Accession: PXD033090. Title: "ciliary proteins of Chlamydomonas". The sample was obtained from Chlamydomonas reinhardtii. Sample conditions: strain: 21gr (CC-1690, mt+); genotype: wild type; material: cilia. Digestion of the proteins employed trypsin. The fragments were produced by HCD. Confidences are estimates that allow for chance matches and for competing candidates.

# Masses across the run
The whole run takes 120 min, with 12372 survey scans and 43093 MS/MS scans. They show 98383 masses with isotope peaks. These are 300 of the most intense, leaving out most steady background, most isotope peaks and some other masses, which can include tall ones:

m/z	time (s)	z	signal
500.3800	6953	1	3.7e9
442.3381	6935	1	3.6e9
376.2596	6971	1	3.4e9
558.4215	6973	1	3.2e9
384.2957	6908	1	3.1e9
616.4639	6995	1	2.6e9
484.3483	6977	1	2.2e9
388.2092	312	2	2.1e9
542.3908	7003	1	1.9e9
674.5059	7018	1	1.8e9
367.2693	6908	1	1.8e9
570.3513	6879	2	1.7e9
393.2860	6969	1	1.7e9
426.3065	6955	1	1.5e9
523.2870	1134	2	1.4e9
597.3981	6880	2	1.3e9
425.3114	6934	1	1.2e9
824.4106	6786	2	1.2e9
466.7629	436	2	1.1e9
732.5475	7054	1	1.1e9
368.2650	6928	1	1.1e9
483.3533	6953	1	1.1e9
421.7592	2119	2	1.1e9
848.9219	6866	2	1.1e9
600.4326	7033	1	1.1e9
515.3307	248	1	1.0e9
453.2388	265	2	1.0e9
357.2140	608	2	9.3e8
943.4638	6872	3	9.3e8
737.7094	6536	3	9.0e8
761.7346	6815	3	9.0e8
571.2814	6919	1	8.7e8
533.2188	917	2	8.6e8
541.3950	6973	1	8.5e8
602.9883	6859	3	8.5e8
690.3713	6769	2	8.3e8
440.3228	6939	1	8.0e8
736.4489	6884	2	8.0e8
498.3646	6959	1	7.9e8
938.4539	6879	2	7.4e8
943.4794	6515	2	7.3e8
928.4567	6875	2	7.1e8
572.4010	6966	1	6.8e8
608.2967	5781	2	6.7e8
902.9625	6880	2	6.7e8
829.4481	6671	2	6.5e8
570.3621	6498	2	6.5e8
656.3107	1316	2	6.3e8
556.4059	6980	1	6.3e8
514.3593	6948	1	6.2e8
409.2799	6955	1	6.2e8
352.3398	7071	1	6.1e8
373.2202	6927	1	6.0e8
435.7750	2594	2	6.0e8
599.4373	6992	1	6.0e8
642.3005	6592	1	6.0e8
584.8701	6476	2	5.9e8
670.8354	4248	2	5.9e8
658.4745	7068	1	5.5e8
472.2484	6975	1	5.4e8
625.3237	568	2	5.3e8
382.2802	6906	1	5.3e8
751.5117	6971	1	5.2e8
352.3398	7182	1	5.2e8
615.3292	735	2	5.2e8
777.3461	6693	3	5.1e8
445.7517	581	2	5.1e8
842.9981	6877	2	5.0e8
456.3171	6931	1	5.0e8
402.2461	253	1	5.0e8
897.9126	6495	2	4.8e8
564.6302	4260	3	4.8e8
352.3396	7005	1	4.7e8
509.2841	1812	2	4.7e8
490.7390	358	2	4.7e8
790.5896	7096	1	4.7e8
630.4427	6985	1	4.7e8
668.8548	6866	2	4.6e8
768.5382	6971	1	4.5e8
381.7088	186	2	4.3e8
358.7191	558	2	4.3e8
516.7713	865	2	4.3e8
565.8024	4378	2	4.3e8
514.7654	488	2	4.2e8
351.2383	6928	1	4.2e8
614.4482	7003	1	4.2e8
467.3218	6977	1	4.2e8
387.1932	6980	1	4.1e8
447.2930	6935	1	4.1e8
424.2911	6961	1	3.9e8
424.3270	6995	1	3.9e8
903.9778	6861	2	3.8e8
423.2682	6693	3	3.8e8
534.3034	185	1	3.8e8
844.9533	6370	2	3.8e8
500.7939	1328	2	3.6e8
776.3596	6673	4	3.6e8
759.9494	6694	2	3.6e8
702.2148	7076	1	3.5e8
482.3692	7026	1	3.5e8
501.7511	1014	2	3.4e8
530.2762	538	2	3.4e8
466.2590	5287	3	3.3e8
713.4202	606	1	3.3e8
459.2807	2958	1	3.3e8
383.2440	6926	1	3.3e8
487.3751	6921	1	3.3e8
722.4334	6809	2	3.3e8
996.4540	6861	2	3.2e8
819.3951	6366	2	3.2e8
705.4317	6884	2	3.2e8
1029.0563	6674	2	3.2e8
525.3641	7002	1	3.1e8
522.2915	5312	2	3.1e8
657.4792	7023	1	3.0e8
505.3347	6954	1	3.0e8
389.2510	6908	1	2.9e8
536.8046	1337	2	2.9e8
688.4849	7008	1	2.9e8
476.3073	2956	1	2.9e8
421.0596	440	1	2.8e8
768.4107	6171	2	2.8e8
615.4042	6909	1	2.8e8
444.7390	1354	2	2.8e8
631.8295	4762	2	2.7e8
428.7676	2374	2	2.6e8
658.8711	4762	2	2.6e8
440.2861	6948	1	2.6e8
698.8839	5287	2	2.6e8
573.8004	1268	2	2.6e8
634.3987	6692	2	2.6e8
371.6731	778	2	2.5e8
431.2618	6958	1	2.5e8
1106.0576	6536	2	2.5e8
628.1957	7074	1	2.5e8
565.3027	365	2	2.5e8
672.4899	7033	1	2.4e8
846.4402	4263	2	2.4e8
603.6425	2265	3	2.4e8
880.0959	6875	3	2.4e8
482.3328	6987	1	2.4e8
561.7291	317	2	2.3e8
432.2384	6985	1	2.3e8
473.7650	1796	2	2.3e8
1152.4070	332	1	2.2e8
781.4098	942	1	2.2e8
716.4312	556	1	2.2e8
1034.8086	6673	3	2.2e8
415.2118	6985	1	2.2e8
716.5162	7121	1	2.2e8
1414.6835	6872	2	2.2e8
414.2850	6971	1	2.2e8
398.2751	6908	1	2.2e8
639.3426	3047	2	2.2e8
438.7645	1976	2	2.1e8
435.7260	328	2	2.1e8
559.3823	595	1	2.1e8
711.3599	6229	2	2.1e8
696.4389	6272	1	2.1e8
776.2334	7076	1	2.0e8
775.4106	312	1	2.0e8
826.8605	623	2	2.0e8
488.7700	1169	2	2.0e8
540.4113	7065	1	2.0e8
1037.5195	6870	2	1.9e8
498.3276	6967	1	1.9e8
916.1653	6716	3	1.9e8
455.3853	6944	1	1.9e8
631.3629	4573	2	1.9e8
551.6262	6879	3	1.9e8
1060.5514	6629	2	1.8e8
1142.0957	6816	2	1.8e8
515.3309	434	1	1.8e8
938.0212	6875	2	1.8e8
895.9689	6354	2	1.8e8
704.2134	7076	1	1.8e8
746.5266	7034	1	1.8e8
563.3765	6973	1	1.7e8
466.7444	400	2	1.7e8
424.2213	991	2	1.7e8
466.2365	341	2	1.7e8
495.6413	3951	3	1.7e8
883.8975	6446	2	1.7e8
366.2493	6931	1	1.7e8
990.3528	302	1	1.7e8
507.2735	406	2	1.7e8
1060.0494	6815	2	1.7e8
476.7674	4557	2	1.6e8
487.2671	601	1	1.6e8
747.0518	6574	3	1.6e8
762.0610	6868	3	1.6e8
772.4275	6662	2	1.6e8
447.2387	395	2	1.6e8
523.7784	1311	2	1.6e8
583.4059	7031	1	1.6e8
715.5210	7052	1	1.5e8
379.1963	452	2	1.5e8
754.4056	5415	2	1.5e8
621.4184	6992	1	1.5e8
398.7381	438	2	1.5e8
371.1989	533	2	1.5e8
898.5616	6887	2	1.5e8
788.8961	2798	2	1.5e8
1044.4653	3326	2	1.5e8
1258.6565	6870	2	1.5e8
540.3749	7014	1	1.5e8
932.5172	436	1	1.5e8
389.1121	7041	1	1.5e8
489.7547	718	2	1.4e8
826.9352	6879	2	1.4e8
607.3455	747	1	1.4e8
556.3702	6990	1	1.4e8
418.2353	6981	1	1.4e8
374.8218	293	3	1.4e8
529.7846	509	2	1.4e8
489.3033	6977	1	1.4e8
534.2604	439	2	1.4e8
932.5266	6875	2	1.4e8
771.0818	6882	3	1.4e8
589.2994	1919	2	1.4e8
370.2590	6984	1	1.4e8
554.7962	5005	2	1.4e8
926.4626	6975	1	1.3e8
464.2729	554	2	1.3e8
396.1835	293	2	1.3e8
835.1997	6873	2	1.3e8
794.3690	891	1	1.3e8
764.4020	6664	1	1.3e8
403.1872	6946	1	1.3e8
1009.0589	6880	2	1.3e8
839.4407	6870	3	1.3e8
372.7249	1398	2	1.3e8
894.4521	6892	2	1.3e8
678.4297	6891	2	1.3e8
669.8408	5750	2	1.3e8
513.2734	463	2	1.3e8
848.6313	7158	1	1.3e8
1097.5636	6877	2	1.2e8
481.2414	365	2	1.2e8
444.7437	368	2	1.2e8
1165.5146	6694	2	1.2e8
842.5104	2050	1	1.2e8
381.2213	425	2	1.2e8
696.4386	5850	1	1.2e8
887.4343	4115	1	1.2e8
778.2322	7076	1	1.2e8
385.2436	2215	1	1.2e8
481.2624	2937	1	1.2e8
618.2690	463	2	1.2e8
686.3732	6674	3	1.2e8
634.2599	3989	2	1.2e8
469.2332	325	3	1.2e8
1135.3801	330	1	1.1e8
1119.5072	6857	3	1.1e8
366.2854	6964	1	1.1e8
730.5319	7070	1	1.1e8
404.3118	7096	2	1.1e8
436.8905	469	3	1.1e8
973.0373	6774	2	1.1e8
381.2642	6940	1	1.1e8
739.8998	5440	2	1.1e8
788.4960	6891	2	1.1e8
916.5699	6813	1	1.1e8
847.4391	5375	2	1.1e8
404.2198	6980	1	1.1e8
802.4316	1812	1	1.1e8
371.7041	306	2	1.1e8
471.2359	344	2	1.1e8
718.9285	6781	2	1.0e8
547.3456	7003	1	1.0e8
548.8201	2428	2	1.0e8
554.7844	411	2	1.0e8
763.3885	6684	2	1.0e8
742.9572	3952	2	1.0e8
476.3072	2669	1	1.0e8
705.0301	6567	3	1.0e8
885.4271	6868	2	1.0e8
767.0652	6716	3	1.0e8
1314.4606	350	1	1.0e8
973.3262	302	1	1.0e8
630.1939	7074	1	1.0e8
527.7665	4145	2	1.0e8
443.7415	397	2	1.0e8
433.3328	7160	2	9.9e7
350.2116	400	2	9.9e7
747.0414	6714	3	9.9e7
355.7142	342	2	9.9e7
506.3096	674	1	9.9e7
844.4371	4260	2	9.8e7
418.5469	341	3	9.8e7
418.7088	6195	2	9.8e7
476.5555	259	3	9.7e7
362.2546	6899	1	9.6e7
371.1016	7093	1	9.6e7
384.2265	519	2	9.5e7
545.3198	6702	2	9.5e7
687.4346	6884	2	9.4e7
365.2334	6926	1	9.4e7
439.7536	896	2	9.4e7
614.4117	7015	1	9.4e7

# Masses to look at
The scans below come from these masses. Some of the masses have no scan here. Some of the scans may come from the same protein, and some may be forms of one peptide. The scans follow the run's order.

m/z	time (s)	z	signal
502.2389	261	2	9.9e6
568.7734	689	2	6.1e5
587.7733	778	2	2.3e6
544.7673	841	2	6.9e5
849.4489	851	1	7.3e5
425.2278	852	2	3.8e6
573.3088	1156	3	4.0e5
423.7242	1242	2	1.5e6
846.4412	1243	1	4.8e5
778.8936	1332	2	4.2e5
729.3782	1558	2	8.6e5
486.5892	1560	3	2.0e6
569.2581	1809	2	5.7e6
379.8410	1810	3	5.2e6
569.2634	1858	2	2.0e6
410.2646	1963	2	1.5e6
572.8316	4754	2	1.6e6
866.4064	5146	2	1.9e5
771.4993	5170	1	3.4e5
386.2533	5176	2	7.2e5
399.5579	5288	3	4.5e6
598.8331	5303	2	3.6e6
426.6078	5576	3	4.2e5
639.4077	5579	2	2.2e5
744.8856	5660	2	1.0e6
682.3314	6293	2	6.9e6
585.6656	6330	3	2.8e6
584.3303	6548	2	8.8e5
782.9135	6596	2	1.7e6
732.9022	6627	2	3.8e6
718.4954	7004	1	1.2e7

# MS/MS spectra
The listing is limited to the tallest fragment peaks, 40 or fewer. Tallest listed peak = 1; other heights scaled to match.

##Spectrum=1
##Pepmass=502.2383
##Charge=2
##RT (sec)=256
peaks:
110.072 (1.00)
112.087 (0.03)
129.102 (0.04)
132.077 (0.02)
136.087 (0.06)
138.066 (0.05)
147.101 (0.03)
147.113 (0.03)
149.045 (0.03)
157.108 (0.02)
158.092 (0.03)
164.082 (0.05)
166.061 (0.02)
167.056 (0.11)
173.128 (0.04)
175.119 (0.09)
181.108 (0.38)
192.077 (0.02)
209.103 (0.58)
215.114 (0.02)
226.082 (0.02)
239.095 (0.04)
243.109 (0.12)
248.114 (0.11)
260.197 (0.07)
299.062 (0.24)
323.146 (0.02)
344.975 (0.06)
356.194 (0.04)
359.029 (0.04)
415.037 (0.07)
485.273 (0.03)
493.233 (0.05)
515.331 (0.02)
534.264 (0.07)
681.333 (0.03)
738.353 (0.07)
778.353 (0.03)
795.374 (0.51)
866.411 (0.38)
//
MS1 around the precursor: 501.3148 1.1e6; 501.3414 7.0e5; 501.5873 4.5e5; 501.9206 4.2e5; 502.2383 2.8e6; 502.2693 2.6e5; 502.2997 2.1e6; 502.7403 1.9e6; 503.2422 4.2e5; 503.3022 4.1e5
Candidate: HAGGFGGSTGR
Assignment confidence: high
What each peak is: [(110.072, "imm. H"), (209.103, "b2"), (795.374, "y9"), (181.108, "a2"), (866.411, "y10"), (248.114, "b3-H2O"), (175.119, "y1"), (738.353, "y8"), (534.264, "y6"), (493.233, "prec-H2O++"), (158.092, "y1-NH3"), (778.353, "y9-NH3"), (681.333, "y7"), (112.087, "imm. R-NH3"), (157.108, "y1-H2O"), (215.114, "y2-NH3"), (323.146, "b4")]

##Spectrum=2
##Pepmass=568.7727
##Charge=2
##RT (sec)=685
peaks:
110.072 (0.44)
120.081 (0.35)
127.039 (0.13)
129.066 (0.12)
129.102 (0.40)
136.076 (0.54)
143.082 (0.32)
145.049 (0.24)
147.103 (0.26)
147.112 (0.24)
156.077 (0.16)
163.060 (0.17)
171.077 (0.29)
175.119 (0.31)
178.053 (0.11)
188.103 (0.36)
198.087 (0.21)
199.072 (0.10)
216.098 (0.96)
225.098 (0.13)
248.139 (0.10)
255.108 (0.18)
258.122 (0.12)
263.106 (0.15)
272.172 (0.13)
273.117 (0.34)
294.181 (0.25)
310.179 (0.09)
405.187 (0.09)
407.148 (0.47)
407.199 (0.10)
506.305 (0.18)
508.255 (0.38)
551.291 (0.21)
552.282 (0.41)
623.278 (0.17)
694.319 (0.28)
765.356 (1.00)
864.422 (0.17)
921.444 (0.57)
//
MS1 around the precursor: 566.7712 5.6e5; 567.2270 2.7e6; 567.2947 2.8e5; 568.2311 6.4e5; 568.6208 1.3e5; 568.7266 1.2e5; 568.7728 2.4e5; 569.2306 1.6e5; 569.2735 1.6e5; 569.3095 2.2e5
Candidate: NTGVAADTMTR
Assignment confidence: high
What each peak is: [(765.356, "y7"), (216.098, "b2"), (921.444, "y9"), (508.255, "y4"), (188.103, "a2"), (273.117, "b3"), (143.082, "internal-AA"), (175.119, "y1"), (694.319, "y6"), (198.087, "b2-H2O"), (255.108, "b3-H2O"), (864.422, "y8"), (623.278, "y5"), (199.072, "b2-NH3")]

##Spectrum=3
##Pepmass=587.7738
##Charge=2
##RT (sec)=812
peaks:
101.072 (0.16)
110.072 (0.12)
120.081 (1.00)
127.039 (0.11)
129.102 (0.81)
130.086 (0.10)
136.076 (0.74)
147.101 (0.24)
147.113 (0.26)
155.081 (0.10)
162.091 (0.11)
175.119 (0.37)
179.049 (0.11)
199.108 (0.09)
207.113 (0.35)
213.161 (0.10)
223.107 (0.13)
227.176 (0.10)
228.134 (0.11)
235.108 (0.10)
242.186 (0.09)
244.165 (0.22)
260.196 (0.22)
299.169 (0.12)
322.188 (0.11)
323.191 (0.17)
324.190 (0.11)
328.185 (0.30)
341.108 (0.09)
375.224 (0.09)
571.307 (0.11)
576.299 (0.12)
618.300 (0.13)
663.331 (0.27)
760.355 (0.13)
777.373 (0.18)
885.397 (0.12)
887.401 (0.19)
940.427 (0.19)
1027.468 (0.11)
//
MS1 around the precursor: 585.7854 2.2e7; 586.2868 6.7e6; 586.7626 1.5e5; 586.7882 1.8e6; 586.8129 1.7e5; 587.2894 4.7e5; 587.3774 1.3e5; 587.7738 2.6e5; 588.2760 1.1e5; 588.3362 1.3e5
Candidate: FSYNSGTSSPK
Assignment confidence: high
What each peak is: [(120.081, "imm. F"), (129.102, "y1-H2O"), (136.076, "imm. Y"), (207.113, "a2"), (663.331, "y7"), (147.113, "y1"), (244.165, "y2"), (940.427, "y9"), (777.373, "y8"), (760.355, "y8-NH3"), (576.299, "y6"), (1027.468, "y10"), (235.108, "b2"), (130.086, "y1-NH3")]

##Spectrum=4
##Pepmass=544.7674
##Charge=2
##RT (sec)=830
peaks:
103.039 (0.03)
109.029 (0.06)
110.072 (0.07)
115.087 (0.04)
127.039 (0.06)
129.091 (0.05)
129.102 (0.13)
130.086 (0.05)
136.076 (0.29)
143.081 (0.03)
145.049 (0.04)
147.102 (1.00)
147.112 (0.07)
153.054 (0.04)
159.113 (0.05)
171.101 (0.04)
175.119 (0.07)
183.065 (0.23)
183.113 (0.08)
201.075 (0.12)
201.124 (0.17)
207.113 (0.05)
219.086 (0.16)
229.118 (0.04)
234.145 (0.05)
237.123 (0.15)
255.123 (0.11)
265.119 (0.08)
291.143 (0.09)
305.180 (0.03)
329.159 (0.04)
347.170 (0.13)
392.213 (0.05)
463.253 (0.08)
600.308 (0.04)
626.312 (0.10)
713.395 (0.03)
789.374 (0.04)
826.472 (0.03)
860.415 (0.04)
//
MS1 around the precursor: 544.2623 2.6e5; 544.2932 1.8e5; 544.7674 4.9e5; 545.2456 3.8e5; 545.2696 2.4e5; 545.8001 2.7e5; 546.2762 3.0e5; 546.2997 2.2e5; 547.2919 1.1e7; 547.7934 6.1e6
Candidate: EVAYYASASK
Assignment confidence: high
What each peak is: [(136.076, "imm. Y"), (201.124, "a2"), (129.102, "y1-H2O"), (626.312, "y6"), (463.253, "y5"), (147.112, "y1"), (234.145, "y2"), (392.213, "y4"), (130.086, "y1-NH3"), (860.415, "y8"), (789.374, "y7"), (229.118, "b2"), (305.180, "y3")]

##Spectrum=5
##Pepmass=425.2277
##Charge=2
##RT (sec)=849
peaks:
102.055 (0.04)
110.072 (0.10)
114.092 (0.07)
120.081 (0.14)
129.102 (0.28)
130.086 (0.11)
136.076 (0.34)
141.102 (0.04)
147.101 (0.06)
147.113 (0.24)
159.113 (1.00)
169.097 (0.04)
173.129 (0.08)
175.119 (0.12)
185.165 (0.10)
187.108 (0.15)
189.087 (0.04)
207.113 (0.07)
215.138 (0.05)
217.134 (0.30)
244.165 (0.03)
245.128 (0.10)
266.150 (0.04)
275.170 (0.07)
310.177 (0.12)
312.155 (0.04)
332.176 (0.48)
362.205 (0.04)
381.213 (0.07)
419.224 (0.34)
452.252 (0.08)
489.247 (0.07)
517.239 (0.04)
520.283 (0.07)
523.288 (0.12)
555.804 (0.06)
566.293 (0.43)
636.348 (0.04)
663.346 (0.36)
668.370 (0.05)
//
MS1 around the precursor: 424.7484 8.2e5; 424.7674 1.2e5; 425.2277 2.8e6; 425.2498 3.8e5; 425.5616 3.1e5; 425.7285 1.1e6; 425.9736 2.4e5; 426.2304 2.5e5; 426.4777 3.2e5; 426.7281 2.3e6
Candidate: SVPFGSGAK
Assignment confidence: high
What each peak is: [(159.113, "a2"), (332.176, "y7++"), (566.293, "y6"), (663.346, "y7"), (419.224, "y5"), (217.134, "internal-PF-CO"), (129.102, "y1-H2O"), (147.113, "y1"), (187.108, "b2"), (120.081, "imm. F"), (130.086, "y1-NH3"), (245.128, "internal-PF"), (275.170, "y3"), (362.205, "y4"), (266.150, "b3-H2O"), (169.097, "b2-H2O"), (517.239, "internal-PFGSGA")]

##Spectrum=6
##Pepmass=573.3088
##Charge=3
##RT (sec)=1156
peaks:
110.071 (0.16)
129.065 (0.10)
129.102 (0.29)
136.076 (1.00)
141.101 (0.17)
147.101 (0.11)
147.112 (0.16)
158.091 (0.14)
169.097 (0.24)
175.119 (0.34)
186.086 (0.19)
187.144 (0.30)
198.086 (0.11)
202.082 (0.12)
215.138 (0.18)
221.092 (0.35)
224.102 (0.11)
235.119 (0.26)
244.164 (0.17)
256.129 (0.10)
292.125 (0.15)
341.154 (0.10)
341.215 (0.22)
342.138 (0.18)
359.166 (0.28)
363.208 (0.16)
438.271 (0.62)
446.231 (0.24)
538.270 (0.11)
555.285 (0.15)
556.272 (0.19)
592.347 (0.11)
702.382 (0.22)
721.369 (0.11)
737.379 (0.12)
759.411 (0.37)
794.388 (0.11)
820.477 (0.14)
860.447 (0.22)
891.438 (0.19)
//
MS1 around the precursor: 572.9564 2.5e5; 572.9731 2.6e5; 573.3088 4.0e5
Candidate: YGAAGDPHKPVSVPPPK isolated at M+1
Assignment confidence: fairly high
What each peak is: [(136.076, "imm. Y"), (438.271, "y4"), (221.092, "b2"), (129.102, "y1-H2O"), (341.215, "y3"), (244.164, "y2"), (110.071, "imm. H"), (147.112, "y1"), (292.125, "b3"), (820.477, "y8"), (737.379, "b15++"), (538.270, "b11-H2O++")]

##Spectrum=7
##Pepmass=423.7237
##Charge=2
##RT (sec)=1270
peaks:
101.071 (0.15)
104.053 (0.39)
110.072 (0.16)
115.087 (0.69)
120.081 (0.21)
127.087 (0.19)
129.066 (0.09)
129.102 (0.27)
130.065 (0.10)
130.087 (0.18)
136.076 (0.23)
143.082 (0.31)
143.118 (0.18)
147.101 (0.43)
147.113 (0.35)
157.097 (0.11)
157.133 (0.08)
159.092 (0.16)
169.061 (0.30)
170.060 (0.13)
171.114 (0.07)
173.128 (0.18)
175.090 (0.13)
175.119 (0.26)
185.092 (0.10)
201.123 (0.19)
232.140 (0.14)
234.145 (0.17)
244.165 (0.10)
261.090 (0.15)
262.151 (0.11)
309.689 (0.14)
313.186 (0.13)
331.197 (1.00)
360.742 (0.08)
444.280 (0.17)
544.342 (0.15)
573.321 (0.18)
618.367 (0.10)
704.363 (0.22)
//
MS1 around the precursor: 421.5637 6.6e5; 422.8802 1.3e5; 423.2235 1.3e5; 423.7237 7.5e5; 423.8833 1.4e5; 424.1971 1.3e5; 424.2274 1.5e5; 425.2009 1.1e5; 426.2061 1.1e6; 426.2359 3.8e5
Candidate: AAMELPSK
Assignment confidence: high
What each peak is: [(331.197, "y3"), (115.087, "a2"), (104.053, "imm. M"), (147.113, "y1"), (143.082, "b2"), (129.102, "y1-H2O"), (704.363, "y6"), (573.321, "y5"), (130.087, "y1-NH3"), (444.280, "y4"), (234.145, "y2"), (261.090, "internal-ME"), (313.186, "y3-H2O"), (157.097, "internal-PS-CO"), (185.092, "internal-PS")]

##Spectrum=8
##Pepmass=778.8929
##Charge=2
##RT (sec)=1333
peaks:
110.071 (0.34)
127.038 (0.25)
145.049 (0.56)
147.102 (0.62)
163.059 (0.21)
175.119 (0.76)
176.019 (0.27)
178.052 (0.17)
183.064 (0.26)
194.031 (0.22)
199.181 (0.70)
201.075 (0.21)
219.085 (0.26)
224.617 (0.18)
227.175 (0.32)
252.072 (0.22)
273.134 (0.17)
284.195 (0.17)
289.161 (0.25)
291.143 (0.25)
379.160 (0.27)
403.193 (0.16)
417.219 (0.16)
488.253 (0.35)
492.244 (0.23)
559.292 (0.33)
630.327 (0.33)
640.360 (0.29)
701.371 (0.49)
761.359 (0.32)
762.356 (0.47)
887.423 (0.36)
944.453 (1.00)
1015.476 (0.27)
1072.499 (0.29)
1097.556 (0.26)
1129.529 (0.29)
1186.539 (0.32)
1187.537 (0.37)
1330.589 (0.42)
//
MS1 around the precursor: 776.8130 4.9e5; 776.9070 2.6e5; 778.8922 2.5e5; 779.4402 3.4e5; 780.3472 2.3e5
Candidate: LLGSGGGAGGEAAAAQGGR
Assignment confidence: high
What each peak is: [(944.453, "y11"), (175.119, "y1"), (199.181, "a2"), (701.371, "y8"), (1330.589, "y17"), (1187.537, "y15 isotope"), (887.423, "y10"), (488.253, "y5"), (630.327, "y7"), (559.292, "y6"), (1186.539, "y15"), (227.175, "b2"), (1129.529, "y14"), (1072.499, "y13"), (1015.476, "y12"), (289.161, "y3"), (284.195, "b3"), (417.219, "y4")]

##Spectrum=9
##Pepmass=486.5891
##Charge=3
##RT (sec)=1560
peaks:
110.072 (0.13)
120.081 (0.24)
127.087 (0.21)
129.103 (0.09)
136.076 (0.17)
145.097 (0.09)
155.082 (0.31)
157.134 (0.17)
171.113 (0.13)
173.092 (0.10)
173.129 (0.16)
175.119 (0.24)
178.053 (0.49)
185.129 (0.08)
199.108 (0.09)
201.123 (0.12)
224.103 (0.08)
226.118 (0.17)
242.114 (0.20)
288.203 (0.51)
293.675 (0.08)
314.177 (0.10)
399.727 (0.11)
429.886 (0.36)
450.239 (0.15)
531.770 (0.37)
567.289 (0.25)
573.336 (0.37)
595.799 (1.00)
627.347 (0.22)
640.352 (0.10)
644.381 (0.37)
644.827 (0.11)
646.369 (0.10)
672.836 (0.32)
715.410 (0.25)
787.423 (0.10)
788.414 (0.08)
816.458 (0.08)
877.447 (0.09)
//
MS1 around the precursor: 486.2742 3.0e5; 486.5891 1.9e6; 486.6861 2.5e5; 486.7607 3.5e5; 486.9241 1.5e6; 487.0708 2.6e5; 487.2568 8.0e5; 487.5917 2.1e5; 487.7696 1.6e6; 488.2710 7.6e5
Candidate: LGPGAYSPERPTGR
Assignment confidence: high
What each peak is: [(595.799, "y11++"), (531.770, "y9++"), (429.886, "y12+++"), (672.836, "y13++"), (567.289, "y10++"), (175.119, "y1"), (226.118, "internal-PGA"), (136.076, "imm. Y"), (450.239, "y8++"), (171.113, "b2"), (293.675, "y5++")]

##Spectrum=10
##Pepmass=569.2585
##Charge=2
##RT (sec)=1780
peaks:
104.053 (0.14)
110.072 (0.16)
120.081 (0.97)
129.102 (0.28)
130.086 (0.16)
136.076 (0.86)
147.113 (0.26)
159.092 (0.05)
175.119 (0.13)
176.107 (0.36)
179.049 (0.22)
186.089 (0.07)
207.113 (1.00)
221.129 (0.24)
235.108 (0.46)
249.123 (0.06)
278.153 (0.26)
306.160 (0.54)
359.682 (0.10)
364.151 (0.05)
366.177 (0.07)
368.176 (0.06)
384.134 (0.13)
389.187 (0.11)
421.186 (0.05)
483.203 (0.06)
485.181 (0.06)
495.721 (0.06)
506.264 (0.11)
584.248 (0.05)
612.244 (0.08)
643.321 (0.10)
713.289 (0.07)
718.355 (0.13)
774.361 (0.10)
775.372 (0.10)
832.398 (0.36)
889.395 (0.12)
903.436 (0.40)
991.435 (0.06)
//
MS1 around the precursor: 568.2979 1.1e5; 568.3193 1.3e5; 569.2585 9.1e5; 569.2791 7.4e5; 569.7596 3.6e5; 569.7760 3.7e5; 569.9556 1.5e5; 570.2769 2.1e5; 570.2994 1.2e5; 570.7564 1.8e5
Candidate: FTDMHVEMK
Assignment confidence: high
What each peak is: [(120.081, "imm. F"), (129.102, "y1-H2O"), (147.113, "y1"), (278.153, "y2"), (221.129, "a2"), (110.072, "imm. H"), (130.086, "y1-NH3"), (104.053, "imm. M"), (384.134, "internal-DMH"), (889.395, "y7"), (506.264, "y4"), (389.187, "y3-H2O"), (643.321, "y5"), (774.361, "y6"), (366.177, "internal-HVE"), (485.181, "internal-TDMH"), (249.123, "b2"), (483.203, "internal-DMHV"), (368.176, "internal-MHV"), (495.721, "y8++"), (364.151, "b3")]
Probably co-isolated: AYAGGPTVDMR, 2+, precursor 569.27. Ions: y1 175.119, b2 235.108, y2 306.160, y3 421.186, y6 718.355, y7 775.372, y8 832.398, y9 903.436

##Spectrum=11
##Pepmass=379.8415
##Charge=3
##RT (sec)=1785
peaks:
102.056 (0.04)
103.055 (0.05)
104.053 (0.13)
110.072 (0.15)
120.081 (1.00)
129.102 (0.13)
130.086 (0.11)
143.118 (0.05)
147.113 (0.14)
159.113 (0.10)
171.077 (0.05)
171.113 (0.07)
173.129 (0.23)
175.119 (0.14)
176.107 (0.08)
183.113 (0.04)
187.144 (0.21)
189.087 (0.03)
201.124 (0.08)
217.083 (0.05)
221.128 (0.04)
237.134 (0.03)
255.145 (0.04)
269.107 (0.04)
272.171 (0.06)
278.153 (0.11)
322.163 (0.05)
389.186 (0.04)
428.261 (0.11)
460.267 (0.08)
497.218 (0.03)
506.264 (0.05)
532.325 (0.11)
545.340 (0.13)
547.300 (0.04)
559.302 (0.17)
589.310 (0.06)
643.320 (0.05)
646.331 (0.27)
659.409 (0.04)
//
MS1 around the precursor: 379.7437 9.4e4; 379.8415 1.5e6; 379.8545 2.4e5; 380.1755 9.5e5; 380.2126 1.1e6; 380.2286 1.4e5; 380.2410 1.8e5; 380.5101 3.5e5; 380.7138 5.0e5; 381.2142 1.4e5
The same neutral mass as scan 10, in a different charge state and at about the same time. The peaks in common include scan 10's y1, y2, y4 and y5.
Candidate: FTDMHVEMK
Assignment confidence: high
What each peak is: [(120.081, "imm. F"), (110.072, "imm. H"), (147.113, "y1"), (104.053, "imm. M"), (129.102, "y1-H2O"), (130.086, "y1-NH3"), (278.153, "y2"), (322.163, "y5++"), (506.264, "y4"), (643.320, "y5"), (217.083, "internal-TD"), (102.056, "imm. E"), (269.107, "internal-MH"), (389.186, "y3-H2O"), (221.128, "a2"), (497.218, "internal-MHVE"), (237.134, "internal-HV"), (189.087, "internal-TD-CO")]

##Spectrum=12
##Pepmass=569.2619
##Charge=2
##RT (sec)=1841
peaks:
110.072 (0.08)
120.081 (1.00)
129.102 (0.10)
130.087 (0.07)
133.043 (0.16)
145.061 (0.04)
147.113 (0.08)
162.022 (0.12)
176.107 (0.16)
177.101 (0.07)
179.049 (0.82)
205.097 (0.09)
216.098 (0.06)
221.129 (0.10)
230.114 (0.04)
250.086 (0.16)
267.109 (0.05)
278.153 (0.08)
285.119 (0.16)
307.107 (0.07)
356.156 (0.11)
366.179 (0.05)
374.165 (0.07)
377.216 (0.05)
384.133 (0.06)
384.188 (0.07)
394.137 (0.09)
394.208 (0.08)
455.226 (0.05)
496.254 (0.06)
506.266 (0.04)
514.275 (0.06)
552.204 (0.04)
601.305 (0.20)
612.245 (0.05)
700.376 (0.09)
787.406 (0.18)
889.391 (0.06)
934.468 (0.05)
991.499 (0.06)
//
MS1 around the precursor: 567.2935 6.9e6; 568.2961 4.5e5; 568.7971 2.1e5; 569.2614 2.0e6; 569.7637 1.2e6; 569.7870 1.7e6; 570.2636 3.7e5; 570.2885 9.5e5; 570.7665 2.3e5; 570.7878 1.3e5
Same neutral mass as scan 11, in a different charge state. Shared peaks include scan 11's y1, y2 and y4.
Candidate: FTDMHVEMK
Assignment confidence: fairly high
What each peak is: [(120.081, "imm. F"), (221.129, "a2"), (129.102, "y1-H2O"), (110.072, "imm. H"), (278.153, "y2"), (147.113, "y1"), (130.087, "y1-NH3"), (384.133, "internal-DMH"), (889.391, "y7"), (366.179, "internal-HVE"), (506.266, "y4")]
Probably co-isolated: FGFSVSHTTR, 2+, precursor 569.79. Ions: b2 205.097, y3 377.216, y4 514.275, y5 601.305, y6 700.376, y7 787.406, y8 934.468, y9 991.499

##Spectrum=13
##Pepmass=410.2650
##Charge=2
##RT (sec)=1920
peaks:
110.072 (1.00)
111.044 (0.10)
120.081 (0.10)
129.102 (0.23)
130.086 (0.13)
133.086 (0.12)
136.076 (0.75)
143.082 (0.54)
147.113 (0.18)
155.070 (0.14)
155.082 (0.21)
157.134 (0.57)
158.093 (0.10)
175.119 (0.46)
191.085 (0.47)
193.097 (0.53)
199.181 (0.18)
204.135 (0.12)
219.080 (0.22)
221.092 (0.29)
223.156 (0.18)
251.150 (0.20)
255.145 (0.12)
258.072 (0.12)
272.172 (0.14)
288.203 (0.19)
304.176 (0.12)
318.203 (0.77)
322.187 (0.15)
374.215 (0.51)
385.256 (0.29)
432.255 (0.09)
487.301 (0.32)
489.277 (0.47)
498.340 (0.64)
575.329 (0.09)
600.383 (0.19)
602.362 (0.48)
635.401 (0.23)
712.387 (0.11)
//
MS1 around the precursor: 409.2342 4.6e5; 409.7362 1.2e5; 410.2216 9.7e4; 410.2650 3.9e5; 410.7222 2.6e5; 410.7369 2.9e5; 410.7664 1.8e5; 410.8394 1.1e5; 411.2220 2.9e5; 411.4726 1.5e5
Candidate: ALHLLPR
Assignment confidence: high
What each peak is: [(110.072, "imm. H"), (318.203, "y5++"), (498.340, "y4"), (157.134, "a2"), (175.119, "y1"), (385.256, "y3"), (635.401, "y5"), (322.187, "b3"), (272.172, "y2"), (255.145, "y2-NH3"), (304.176, "b3-H2O"), (158.093, "y1-NH3")]

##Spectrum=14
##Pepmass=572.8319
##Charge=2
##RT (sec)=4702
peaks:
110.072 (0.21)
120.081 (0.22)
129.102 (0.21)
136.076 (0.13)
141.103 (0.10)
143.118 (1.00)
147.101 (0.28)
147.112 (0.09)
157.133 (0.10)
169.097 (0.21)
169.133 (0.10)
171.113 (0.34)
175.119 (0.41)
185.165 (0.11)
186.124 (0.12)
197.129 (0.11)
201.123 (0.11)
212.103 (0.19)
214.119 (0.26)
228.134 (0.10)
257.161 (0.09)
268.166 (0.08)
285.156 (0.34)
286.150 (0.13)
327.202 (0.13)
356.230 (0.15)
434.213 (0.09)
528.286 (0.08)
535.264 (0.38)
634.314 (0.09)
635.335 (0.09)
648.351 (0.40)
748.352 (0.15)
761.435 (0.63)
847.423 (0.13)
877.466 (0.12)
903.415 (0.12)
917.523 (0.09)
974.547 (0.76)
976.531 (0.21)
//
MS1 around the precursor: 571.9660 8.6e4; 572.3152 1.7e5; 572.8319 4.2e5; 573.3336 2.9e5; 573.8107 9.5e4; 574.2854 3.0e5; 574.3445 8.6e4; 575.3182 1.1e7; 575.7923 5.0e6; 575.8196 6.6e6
Candidate: AVGGVLITMQR
Assignment confidence: high
What each peak is: [(143.118, "a2"), (974.547, "y9"), (761.435, "y6"), (175.119, "y1"), (648.351, "y5"), (535.264, "y4"), (171.113, "b2"), (285.156, "b4"), (214.119, "internal-VGG"), (327.202, "internal-GGVL"), (286.150, "y2-NH3"), (228.134, "b3"), (257.161, "a4"), (917.523, "y8"), (434.213, "y3")]

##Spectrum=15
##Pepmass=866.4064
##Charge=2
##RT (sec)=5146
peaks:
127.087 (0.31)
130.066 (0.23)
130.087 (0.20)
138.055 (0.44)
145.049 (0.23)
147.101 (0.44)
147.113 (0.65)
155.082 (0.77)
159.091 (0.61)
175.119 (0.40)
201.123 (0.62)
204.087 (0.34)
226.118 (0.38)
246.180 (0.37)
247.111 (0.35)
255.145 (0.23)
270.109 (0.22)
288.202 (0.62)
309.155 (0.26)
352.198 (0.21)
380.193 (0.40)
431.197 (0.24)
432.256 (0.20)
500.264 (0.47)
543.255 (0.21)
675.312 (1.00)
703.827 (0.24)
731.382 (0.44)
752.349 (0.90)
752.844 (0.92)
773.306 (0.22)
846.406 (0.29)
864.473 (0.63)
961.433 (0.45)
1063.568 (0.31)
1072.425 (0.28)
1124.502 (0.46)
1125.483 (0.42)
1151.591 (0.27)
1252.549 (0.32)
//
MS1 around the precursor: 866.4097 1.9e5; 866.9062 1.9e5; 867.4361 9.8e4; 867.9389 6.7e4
Candidate: EVPGPGAYDDGNQWVK
Assignment confidence: high
What each peak is: [(675.312, "y12++"), (752.844, "y14++ isotope"), (752.349, "y14++"), (155.082, "internal-PG"), (147.113, "y1"), (201.123, "a2"), (159.091, "imm. W"), (1124.502, "y9"), (961.433, "y8"), (731.382, "y6"), (380.193, "internal-PGPGA"), (226.118, "internal-PGA"), (246.180, "y2"), (1252.549, "y11"), (127.087, "internal-PG-CO"), (846.406, "y7"), (309.155, "internal-PGPG"), (703.827, "y13++"), (543.255, "internal-PGPGAY"), (130.087, "y1-NH3"), (432.256, "y3")]

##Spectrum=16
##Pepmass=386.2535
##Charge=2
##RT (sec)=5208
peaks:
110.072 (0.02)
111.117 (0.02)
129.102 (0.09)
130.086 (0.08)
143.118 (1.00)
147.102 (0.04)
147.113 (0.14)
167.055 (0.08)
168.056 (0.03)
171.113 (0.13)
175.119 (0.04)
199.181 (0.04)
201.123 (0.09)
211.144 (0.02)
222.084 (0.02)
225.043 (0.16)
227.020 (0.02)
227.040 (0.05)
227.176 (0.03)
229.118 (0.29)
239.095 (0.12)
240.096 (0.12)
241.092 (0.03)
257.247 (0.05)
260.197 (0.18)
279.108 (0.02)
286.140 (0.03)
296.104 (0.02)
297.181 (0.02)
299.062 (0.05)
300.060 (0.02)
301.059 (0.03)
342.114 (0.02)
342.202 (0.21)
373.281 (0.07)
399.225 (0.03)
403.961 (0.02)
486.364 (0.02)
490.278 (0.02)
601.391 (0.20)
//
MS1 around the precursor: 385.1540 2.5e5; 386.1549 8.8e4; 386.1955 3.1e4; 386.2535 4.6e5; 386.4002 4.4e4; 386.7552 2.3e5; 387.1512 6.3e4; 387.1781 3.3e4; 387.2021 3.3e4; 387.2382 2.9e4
Candidate: GIDLLIK
Assignment confidence: high
What each peak is: [(143.118, "a2"), (229.118, "internal-ID"), (342.202, "internal-IDL"), (601.391, "y5"), (260.197, "y2"), (147.113, "y1"), (171.113, "b2"), (201.123, "internal-ID-CO"), (129.102, "y1-H2O"), (130.086, "y1-NH3"), (373.281, "y3"), (199.181, "internal-LL-CO"), (286.140, "b3"), (227.176, "internal-LL"), (399.225, "b4"), (486.364, "y4")]

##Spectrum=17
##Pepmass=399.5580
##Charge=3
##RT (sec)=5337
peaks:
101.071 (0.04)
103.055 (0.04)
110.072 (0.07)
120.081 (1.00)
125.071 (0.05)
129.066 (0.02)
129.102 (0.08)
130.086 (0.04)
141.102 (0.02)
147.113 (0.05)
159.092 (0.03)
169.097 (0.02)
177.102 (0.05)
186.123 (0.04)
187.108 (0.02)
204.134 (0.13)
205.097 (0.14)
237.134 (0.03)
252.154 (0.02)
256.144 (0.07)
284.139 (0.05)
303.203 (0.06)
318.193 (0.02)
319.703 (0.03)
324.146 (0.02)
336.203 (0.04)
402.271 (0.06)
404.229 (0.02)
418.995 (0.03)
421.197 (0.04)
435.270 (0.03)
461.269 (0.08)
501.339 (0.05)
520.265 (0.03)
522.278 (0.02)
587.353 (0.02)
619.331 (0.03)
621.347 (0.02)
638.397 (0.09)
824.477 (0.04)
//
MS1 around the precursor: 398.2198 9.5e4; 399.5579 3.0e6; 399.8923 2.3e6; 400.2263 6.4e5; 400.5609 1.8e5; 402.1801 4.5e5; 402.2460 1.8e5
Candidate: FGAPWHVVVGK
Assignment confidence: high
What each peak is: [(120.081, "imm. F"), (205.097, "b2"), (204.134, "y2"), (638.397, "y6"), (461.269, "y8++"), (129.102, "y1-H2O"), (256.144, "internal-PW-CO"), (110.072, "imm. H"), (402.271, "y4"), (303.203, "y3"), (177.102, "a2"), (147.113, "y1"), (501.339, "y5"), (284.139, "internal-PW"), (130.086, "y1-NH3"), (421.197, "internal-PWH"), (101.071, "internal-GA-CO"), (186.123, "y2-H2O"), (824.477, "y7"), (336.203, "internal-HVV"), (237.134, "internal-HV"), (319.703, "y6++"), (619.331, "internal-PWHVV"), (520.265, "internal-PWHV"), (435.270, "internal-HVVV"), (159.092, "imm. W"), (169.097, "internal-AP"), (129.066, "internal-GA"), (187.108, "y2-NH3"), (404.229, "y7-NH3++"), (141.102, "internal-AP-CO"), (324.146, "internal-WH"), (522.278, "internal-WHVV")]

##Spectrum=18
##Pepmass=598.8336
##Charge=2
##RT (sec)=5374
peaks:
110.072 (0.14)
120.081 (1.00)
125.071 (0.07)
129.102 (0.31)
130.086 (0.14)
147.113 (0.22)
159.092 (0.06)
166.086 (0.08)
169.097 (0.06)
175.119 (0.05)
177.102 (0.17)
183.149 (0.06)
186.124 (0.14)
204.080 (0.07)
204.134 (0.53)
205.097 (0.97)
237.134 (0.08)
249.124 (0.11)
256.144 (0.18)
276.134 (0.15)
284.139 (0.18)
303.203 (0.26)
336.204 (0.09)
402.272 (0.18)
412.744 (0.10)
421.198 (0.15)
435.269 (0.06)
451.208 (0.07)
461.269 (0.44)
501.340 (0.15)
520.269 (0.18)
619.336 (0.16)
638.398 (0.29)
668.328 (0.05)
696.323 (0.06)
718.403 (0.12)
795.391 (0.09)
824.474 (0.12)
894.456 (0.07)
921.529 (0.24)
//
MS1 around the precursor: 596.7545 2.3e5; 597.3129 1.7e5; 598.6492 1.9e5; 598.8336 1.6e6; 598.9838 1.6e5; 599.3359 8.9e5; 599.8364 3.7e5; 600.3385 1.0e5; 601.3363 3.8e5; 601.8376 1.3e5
Same neutral mass as scan 17, in a different charge state. Shared peaks include scan 17's y1, y2, y3, y4, y5, y6, y7 and y8++.
Candidate: FGAPWHVVVGK
Assignment confidence: high
What each peak is: [(120.081, "imm. F"), (205.097, "b2"), (204.134, "y2"), (461.269, "y8++"), (129.102, "y1-H2O"), (638.398, "y6"), (303.203, "y3"), (921.529, "y8"), (147.113, "y1"), (520.269, "internal-PWHV"), (402.272, "y4"), (256.144, "internal-PW-CO"), (284.139, "internal-PW"), (177.102, "a2"), (619.336, "internal-PWHVV"), (276.134, "b3"), (501.340, "y5"), (421.198, "internal-PWH"), (130.086, "y1-NH3"), (186.124, "y2-H2O"), (110.072, "imm. H"), (824.474, "y7"), (718.403, "internal-PWHVVV"), (412.744, "y7++"), (795.391, "b7"), (336.204, "internal-HVV"), (237.134, "internal-HV"), (894.456, "b8"), (435.269, "internal-HVVV"), (169.097, "internal-AP"), (696.323, "b6"), (159.092, "imm. W"), (668.328, "a6")]

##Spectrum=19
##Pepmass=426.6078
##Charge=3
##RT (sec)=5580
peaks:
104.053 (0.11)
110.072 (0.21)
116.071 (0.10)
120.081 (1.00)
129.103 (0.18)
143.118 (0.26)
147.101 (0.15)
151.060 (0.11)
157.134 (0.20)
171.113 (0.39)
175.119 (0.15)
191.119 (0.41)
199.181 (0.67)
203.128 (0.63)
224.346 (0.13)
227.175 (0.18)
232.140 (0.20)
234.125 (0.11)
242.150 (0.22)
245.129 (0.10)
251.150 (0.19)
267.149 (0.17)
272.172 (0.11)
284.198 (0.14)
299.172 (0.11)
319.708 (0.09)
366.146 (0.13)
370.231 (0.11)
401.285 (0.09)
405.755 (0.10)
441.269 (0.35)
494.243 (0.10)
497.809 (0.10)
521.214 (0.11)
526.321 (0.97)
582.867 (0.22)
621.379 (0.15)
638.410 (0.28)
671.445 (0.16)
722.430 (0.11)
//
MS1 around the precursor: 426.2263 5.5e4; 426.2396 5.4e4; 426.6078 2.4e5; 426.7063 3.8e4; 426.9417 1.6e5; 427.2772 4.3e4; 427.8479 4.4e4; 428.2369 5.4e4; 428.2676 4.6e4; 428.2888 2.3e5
Candidate: LLGLAATPLRPR
Assignment confidence: high
What each peak is: [(526.321, "y10++"), (199.181, "a2"), (171.113, "internal-LG"), (441.269, "y8++"), (638.410, "y5"), (143.118, "internal-LG-CO"), (582.867, "y11++"), (242.150, "internal-GLA"), (227.175, "b2"), (175.119, "y1"), (621.379, "y5-NH3"), (284.198, "b3"), (722.430, "y6-NH3"), (272.172, "y2"), (370.231, "y6++"), (405.755, "y7++"), (497.809, "y9++"), (319.708, "y5++")]

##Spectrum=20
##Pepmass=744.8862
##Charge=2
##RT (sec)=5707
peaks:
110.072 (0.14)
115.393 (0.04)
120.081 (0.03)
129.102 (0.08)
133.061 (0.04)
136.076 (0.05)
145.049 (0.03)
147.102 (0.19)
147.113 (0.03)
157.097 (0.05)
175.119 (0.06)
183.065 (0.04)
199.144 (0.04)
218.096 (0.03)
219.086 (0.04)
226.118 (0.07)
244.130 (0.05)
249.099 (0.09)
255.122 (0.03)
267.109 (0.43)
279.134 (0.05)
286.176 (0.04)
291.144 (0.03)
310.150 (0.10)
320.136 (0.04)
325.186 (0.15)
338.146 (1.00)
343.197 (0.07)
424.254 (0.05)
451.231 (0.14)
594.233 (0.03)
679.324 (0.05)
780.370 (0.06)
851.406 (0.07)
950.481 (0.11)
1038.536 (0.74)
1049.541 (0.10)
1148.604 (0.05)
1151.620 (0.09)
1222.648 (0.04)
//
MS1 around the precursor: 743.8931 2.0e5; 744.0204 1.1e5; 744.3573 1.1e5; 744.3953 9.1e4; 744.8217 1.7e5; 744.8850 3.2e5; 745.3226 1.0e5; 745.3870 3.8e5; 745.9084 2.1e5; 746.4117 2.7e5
Candidate: (ac)-SHAIPAATGGFVYR
Assignment confidence: fairly high
What each peak is: [(338.146, "b3"), (1038.536, "y10"), (267.109, "b2"), (110.072, "imm. H"), (451.231, "b4"), (310.150, "a3"), (249.099, "b2-H2O"), (1151.620, "y11"), (226.118, "internal-AAT-H2O"), (175.119, "y1"), (244.130, "internal-AAT"), (136.076, "imm. Y"), (320.136, "b3-H2O"), (1222.648, "y12"), (120.081, "imm. F")]

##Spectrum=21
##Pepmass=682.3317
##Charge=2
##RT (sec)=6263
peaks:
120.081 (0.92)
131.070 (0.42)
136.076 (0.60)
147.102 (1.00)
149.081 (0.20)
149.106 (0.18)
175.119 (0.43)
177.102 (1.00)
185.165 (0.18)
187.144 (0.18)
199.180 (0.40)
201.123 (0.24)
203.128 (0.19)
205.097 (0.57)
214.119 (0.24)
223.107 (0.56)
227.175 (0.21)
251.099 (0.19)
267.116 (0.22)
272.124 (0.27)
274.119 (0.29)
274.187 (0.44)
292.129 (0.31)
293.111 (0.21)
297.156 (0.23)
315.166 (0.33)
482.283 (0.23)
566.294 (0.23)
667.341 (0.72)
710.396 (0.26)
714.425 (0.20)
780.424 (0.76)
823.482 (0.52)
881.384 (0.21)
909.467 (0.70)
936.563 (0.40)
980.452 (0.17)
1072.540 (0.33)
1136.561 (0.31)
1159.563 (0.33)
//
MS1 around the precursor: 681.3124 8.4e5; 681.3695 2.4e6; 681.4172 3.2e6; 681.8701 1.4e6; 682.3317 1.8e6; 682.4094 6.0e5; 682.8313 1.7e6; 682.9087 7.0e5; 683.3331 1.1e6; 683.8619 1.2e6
Candidate: GFSYEITYEVR
Assignment confidence: high
What each peak is: [(177.102, "a2"), (120.081, "imm. F"), (780.424, "y6"), (667.341, "y5"), (909.467, "y7"), (136.076, "imm. Y"), (205.097, "b2"), (274.187, "y2"), (175.119, "y1"), (1159.563, "y9"), (1072.540, "y8"), (292.129, "b3"), (274.119, "b3-H2O"), (566.294, "y4"), (293.111, "internal-YE")]

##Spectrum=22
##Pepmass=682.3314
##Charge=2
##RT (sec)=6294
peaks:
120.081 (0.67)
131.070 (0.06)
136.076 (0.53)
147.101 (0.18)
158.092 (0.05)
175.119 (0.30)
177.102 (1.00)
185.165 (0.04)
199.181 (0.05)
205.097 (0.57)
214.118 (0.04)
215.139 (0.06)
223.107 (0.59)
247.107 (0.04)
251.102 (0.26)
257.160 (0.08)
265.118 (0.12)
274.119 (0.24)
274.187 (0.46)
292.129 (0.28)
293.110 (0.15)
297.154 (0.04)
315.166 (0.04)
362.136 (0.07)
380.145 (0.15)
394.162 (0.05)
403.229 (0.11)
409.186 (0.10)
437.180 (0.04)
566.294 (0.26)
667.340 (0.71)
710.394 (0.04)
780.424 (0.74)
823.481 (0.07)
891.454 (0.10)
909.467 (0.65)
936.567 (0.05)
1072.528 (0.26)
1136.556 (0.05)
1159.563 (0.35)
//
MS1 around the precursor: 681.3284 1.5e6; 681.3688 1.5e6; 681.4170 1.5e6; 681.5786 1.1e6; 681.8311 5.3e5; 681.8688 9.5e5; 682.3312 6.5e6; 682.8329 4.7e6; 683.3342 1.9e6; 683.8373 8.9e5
The same precursor as scan 21. The peaks in common include that scan's y1, y2, y4, y5, y6, y7, y8 and y9.
Candidate: GFSYEITYEVR
Assignment confidence: high
What each peak is: [(177.102, "a2"), (780.424, "y6"), (667.340, "y5"), (120.081, "imm. F"), (909.467, "y7"), (223.107, "internal-SY-CO"), (205.097, "b2"), (136.076, "imm. Y"), (274.187, "y2"), (1159.563, "y9"), (175.119, "y1"), (292.129, "b3"), (251.102, "internal-SY"), (1072.528, "y8"), (566.294, "y4"), (274.119, "b3-H2O"), (293.110, "internal-YE"), (380.145, "internal-SYE"), (265.118, "internal-TY"), (403.229, "y3"), (891.454, "y7-H2O"), (257.160, "y2-NH3"), (362.136, "internal-SYE-H2O"), (215.139, "internal-IT"), (158.092, "y1-NH3"), (394.162, "internal-TYE"), (437.180, "b4-H2O"), (247.107, "internal-TY-H2O")]

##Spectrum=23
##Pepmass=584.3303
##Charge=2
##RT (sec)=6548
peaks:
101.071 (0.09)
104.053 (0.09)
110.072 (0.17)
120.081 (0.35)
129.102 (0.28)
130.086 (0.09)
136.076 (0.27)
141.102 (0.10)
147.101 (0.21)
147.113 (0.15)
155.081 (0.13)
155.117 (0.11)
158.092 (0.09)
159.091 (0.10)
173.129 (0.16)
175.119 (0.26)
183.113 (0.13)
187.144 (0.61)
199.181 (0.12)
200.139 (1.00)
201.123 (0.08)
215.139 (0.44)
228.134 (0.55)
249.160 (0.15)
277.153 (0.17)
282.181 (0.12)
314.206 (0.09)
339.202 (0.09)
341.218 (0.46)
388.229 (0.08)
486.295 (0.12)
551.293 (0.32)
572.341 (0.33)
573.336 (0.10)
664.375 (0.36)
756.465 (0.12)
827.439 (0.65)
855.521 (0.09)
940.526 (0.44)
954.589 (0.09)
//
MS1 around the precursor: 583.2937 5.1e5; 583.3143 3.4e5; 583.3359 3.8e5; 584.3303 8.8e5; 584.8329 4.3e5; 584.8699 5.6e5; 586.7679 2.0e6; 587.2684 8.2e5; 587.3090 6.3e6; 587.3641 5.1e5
Candidate: NLLYIYVGGR
Assignment confidence: high
What each peak is: [(200.139, "a2"), (827.439, "y7"), (228.134, "b2"), (341.218, "b3"), (940.526, "y8"), (664.375, "y6"), (551.293, "y5"), (136.076, "imm. Y"), (175.119, "y1"), (277.153, "internal-LY"), (249.160, "internal-LY-CO"), (158.092, "y1-NH3"), (388.229, "y4")]

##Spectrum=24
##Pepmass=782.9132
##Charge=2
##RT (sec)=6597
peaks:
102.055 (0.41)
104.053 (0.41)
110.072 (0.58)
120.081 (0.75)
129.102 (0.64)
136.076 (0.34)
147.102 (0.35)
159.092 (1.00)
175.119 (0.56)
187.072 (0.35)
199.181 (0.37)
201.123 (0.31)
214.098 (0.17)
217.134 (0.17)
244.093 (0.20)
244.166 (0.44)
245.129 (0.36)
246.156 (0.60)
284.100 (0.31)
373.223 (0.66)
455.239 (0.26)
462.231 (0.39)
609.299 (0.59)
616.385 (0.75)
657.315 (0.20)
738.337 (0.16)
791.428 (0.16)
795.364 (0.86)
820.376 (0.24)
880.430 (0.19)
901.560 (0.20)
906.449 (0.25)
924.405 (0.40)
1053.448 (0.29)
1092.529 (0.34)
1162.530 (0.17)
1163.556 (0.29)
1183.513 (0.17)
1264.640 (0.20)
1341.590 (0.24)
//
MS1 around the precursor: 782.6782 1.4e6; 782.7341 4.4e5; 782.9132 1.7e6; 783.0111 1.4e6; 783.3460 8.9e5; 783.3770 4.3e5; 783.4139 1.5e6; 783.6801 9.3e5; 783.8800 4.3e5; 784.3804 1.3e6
Candidate: WNDTFTAIPFKPK
Assignment confidence: fairly high
What each peak is: [(159.092, "imm. W"), (616.385, "y5"), (120.081, "imm. F"), (373.223, "internal-PFK"), (129.102, "y1-H2O"), (244.166, "y2"), (284.100, "b2-NH3"), (901.560, "y8")]

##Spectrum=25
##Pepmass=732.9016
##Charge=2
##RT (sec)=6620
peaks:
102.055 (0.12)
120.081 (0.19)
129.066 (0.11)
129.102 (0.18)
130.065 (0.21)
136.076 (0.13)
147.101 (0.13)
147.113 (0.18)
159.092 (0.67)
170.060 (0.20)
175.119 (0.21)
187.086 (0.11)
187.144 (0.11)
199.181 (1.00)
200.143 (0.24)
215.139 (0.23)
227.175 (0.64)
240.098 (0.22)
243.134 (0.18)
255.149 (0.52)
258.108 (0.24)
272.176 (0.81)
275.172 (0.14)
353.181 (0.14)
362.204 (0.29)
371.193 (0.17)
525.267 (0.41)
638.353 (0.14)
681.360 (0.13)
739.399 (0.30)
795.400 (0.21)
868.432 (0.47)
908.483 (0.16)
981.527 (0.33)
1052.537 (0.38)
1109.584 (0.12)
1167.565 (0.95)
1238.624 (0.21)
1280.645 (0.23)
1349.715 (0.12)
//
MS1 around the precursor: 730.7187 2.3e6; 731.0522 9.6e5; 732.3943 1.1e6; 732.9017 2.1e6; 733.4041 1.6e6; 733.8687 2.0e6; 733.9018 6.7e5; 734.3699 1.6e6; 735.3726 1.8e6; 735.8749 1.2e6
Candidate: LLEQIETIYSGAK
Assignment confidence: high
What each peak is: [(199.181, "a2"), (227.175, "b2"), (525.267, "y5"), (981.527, "y9"), (739.399, "y7"), (362.204, "y4"), (1238.624, "y11"), (129.102, "y1-H2O"), (147.113, "y1"), (371.193, "internal-LEQ"), (275.172, "y3"), (638.353, "y6"), (353.181, "internal-LEQ-H2O"), (136.076, "imm. Y"), (1109.584, "y10"), (102.055, "imm. E")]

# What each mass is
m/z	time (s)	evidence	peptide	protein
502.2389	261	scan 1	HAGGFGGSTGR	Uncharacterized protein (A0A2K3DFZ1)
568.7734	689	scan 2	NTGVAADTMTR	PAS domain-containing protein (A0A2K3E4J2)
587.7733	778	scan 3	FSYNSGTSSPK	Uncharacterized protein (A0A2K3DFZ1)
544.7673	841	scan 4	EVAYYASASK	PAS domain-containing protein (A0A2K3E4J2)
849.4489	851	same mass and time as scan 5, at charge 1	SVPFGSGAK	Uncharacterized protein (A0A2K3DFZ1)
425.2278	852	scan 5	SVPFGSGAK	Uncharacterized protein (A0A2K3DFZ1)
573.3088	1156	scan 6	YGAAGDPHKPVSVPPPK isolated at M+1	Uncharacterized protein (A0A2K3DFZ1)
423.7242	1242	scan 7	AAMELPSK	Uncharacterized protein (A0A2K3DFZ1)
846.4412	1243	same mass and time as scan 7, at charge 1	AAMELPSK	Uncharacterized protein (A0A2K3DFZ1)
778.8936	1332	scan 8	LLGSGGGAGGEAAAAQGGR	C2 domain-containing protein (A0A2K3DM86)
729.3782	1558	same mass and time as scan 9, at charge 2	LGPGAYSPERPTGR	Uncharacterized protein (A0A2K3DFZ1)
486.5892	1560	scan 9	LGPGAYSPERPTGR	Uncharacterized protein (A0A2K3DFZ1)
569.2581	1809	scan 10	FTDMHVEMK	LC10
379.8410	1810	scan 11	FTDMHVEMK	LC10
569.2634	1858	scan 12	FTDMHVEMK	LC10
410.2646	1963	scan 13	ALHLLPR	Uncharacterized protein (A0A2K3DFZ1)
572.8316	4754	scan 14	AVGGVLITMQR	Flagellar associated protein (A0A2K3E094)
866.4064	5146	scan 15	EVPGPGAYDDGNQWVK	Uncharacterized protein (A0A2K3DFZ1)
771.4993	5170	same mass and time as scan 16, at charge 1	GIDLLIK	Uncharacterized protein (A8IKJ2)
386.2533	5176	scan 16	GIDLLIK	Uncharacterized protein (A8IKJ2)
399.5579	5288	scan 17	FGAPWHVVVGK	LC10
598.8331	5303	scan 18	FGAPWHVVVGK	LC10
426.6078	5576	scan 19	LLGLAATPLRPR	C2 domain-containing protein (A0A2K3DM86)
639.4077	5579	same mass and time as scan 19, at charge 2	LLGLAATPLRPR	C2 domain-containing protein (A0A2K3DM86)
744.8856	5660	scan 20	(ac)-SHAIPAATGGFVYR	Uncharacterized protein (A0A2K3DFZ1)
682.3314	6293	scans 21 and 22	GFSYEITYEVR	LC10
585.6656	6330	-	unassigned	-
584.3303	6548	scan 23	NLLYIYVGGR	LC10
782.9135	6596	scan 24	WNDTFTAIPFKPK	Uncharacterized protein (A8IKJ2)
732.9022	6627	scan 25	LLEQIETIYSGAK	Uncharacterized protein (A8IKJ2)
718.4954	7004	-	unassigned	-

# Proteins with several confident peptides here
- Scans 1, 3, 5, 6, 7, 9, 13, 15 and 20: 9 peptides of Uncharacterized protein (CHLRE_09g415650v5, A0A2K3DFZ1). These scans cover residues 2-15, 106-121, 137-143, 404-425, 507-520, 530-538, 540-547 and 555-571 of its 613 residues.
- Scans 2 and 4: 2 peptides of PAS domain-containing protein (CHLRE_02g142166v5, A0A2K3E4J2). These scans cover residues 1590-1600 and 1983-1992 of its 3198 residues.
- Scans 8 and 19: 2 peptides of C2 domain-containing protein (CHLRE_06g254850v5, A0A2K3DM86). These scans cover residues 575-593 and 598-609 of its 1374 residues.
- Scans 10, 11, 12, 17, 18, 21, 22 and 23: 4 peptides of Dynein light chain (LC10, A8J5C4). These scans cover residues 23-31 and 64-95 of its 103 residues.
- Scans 16, 24 and 25: 3 peptides of Uncharacterized protein (CHLRE_12g509800v5, A8IKJ2). These scans cover residues 98-110, 116-122 and 133-145 of its 145 residues.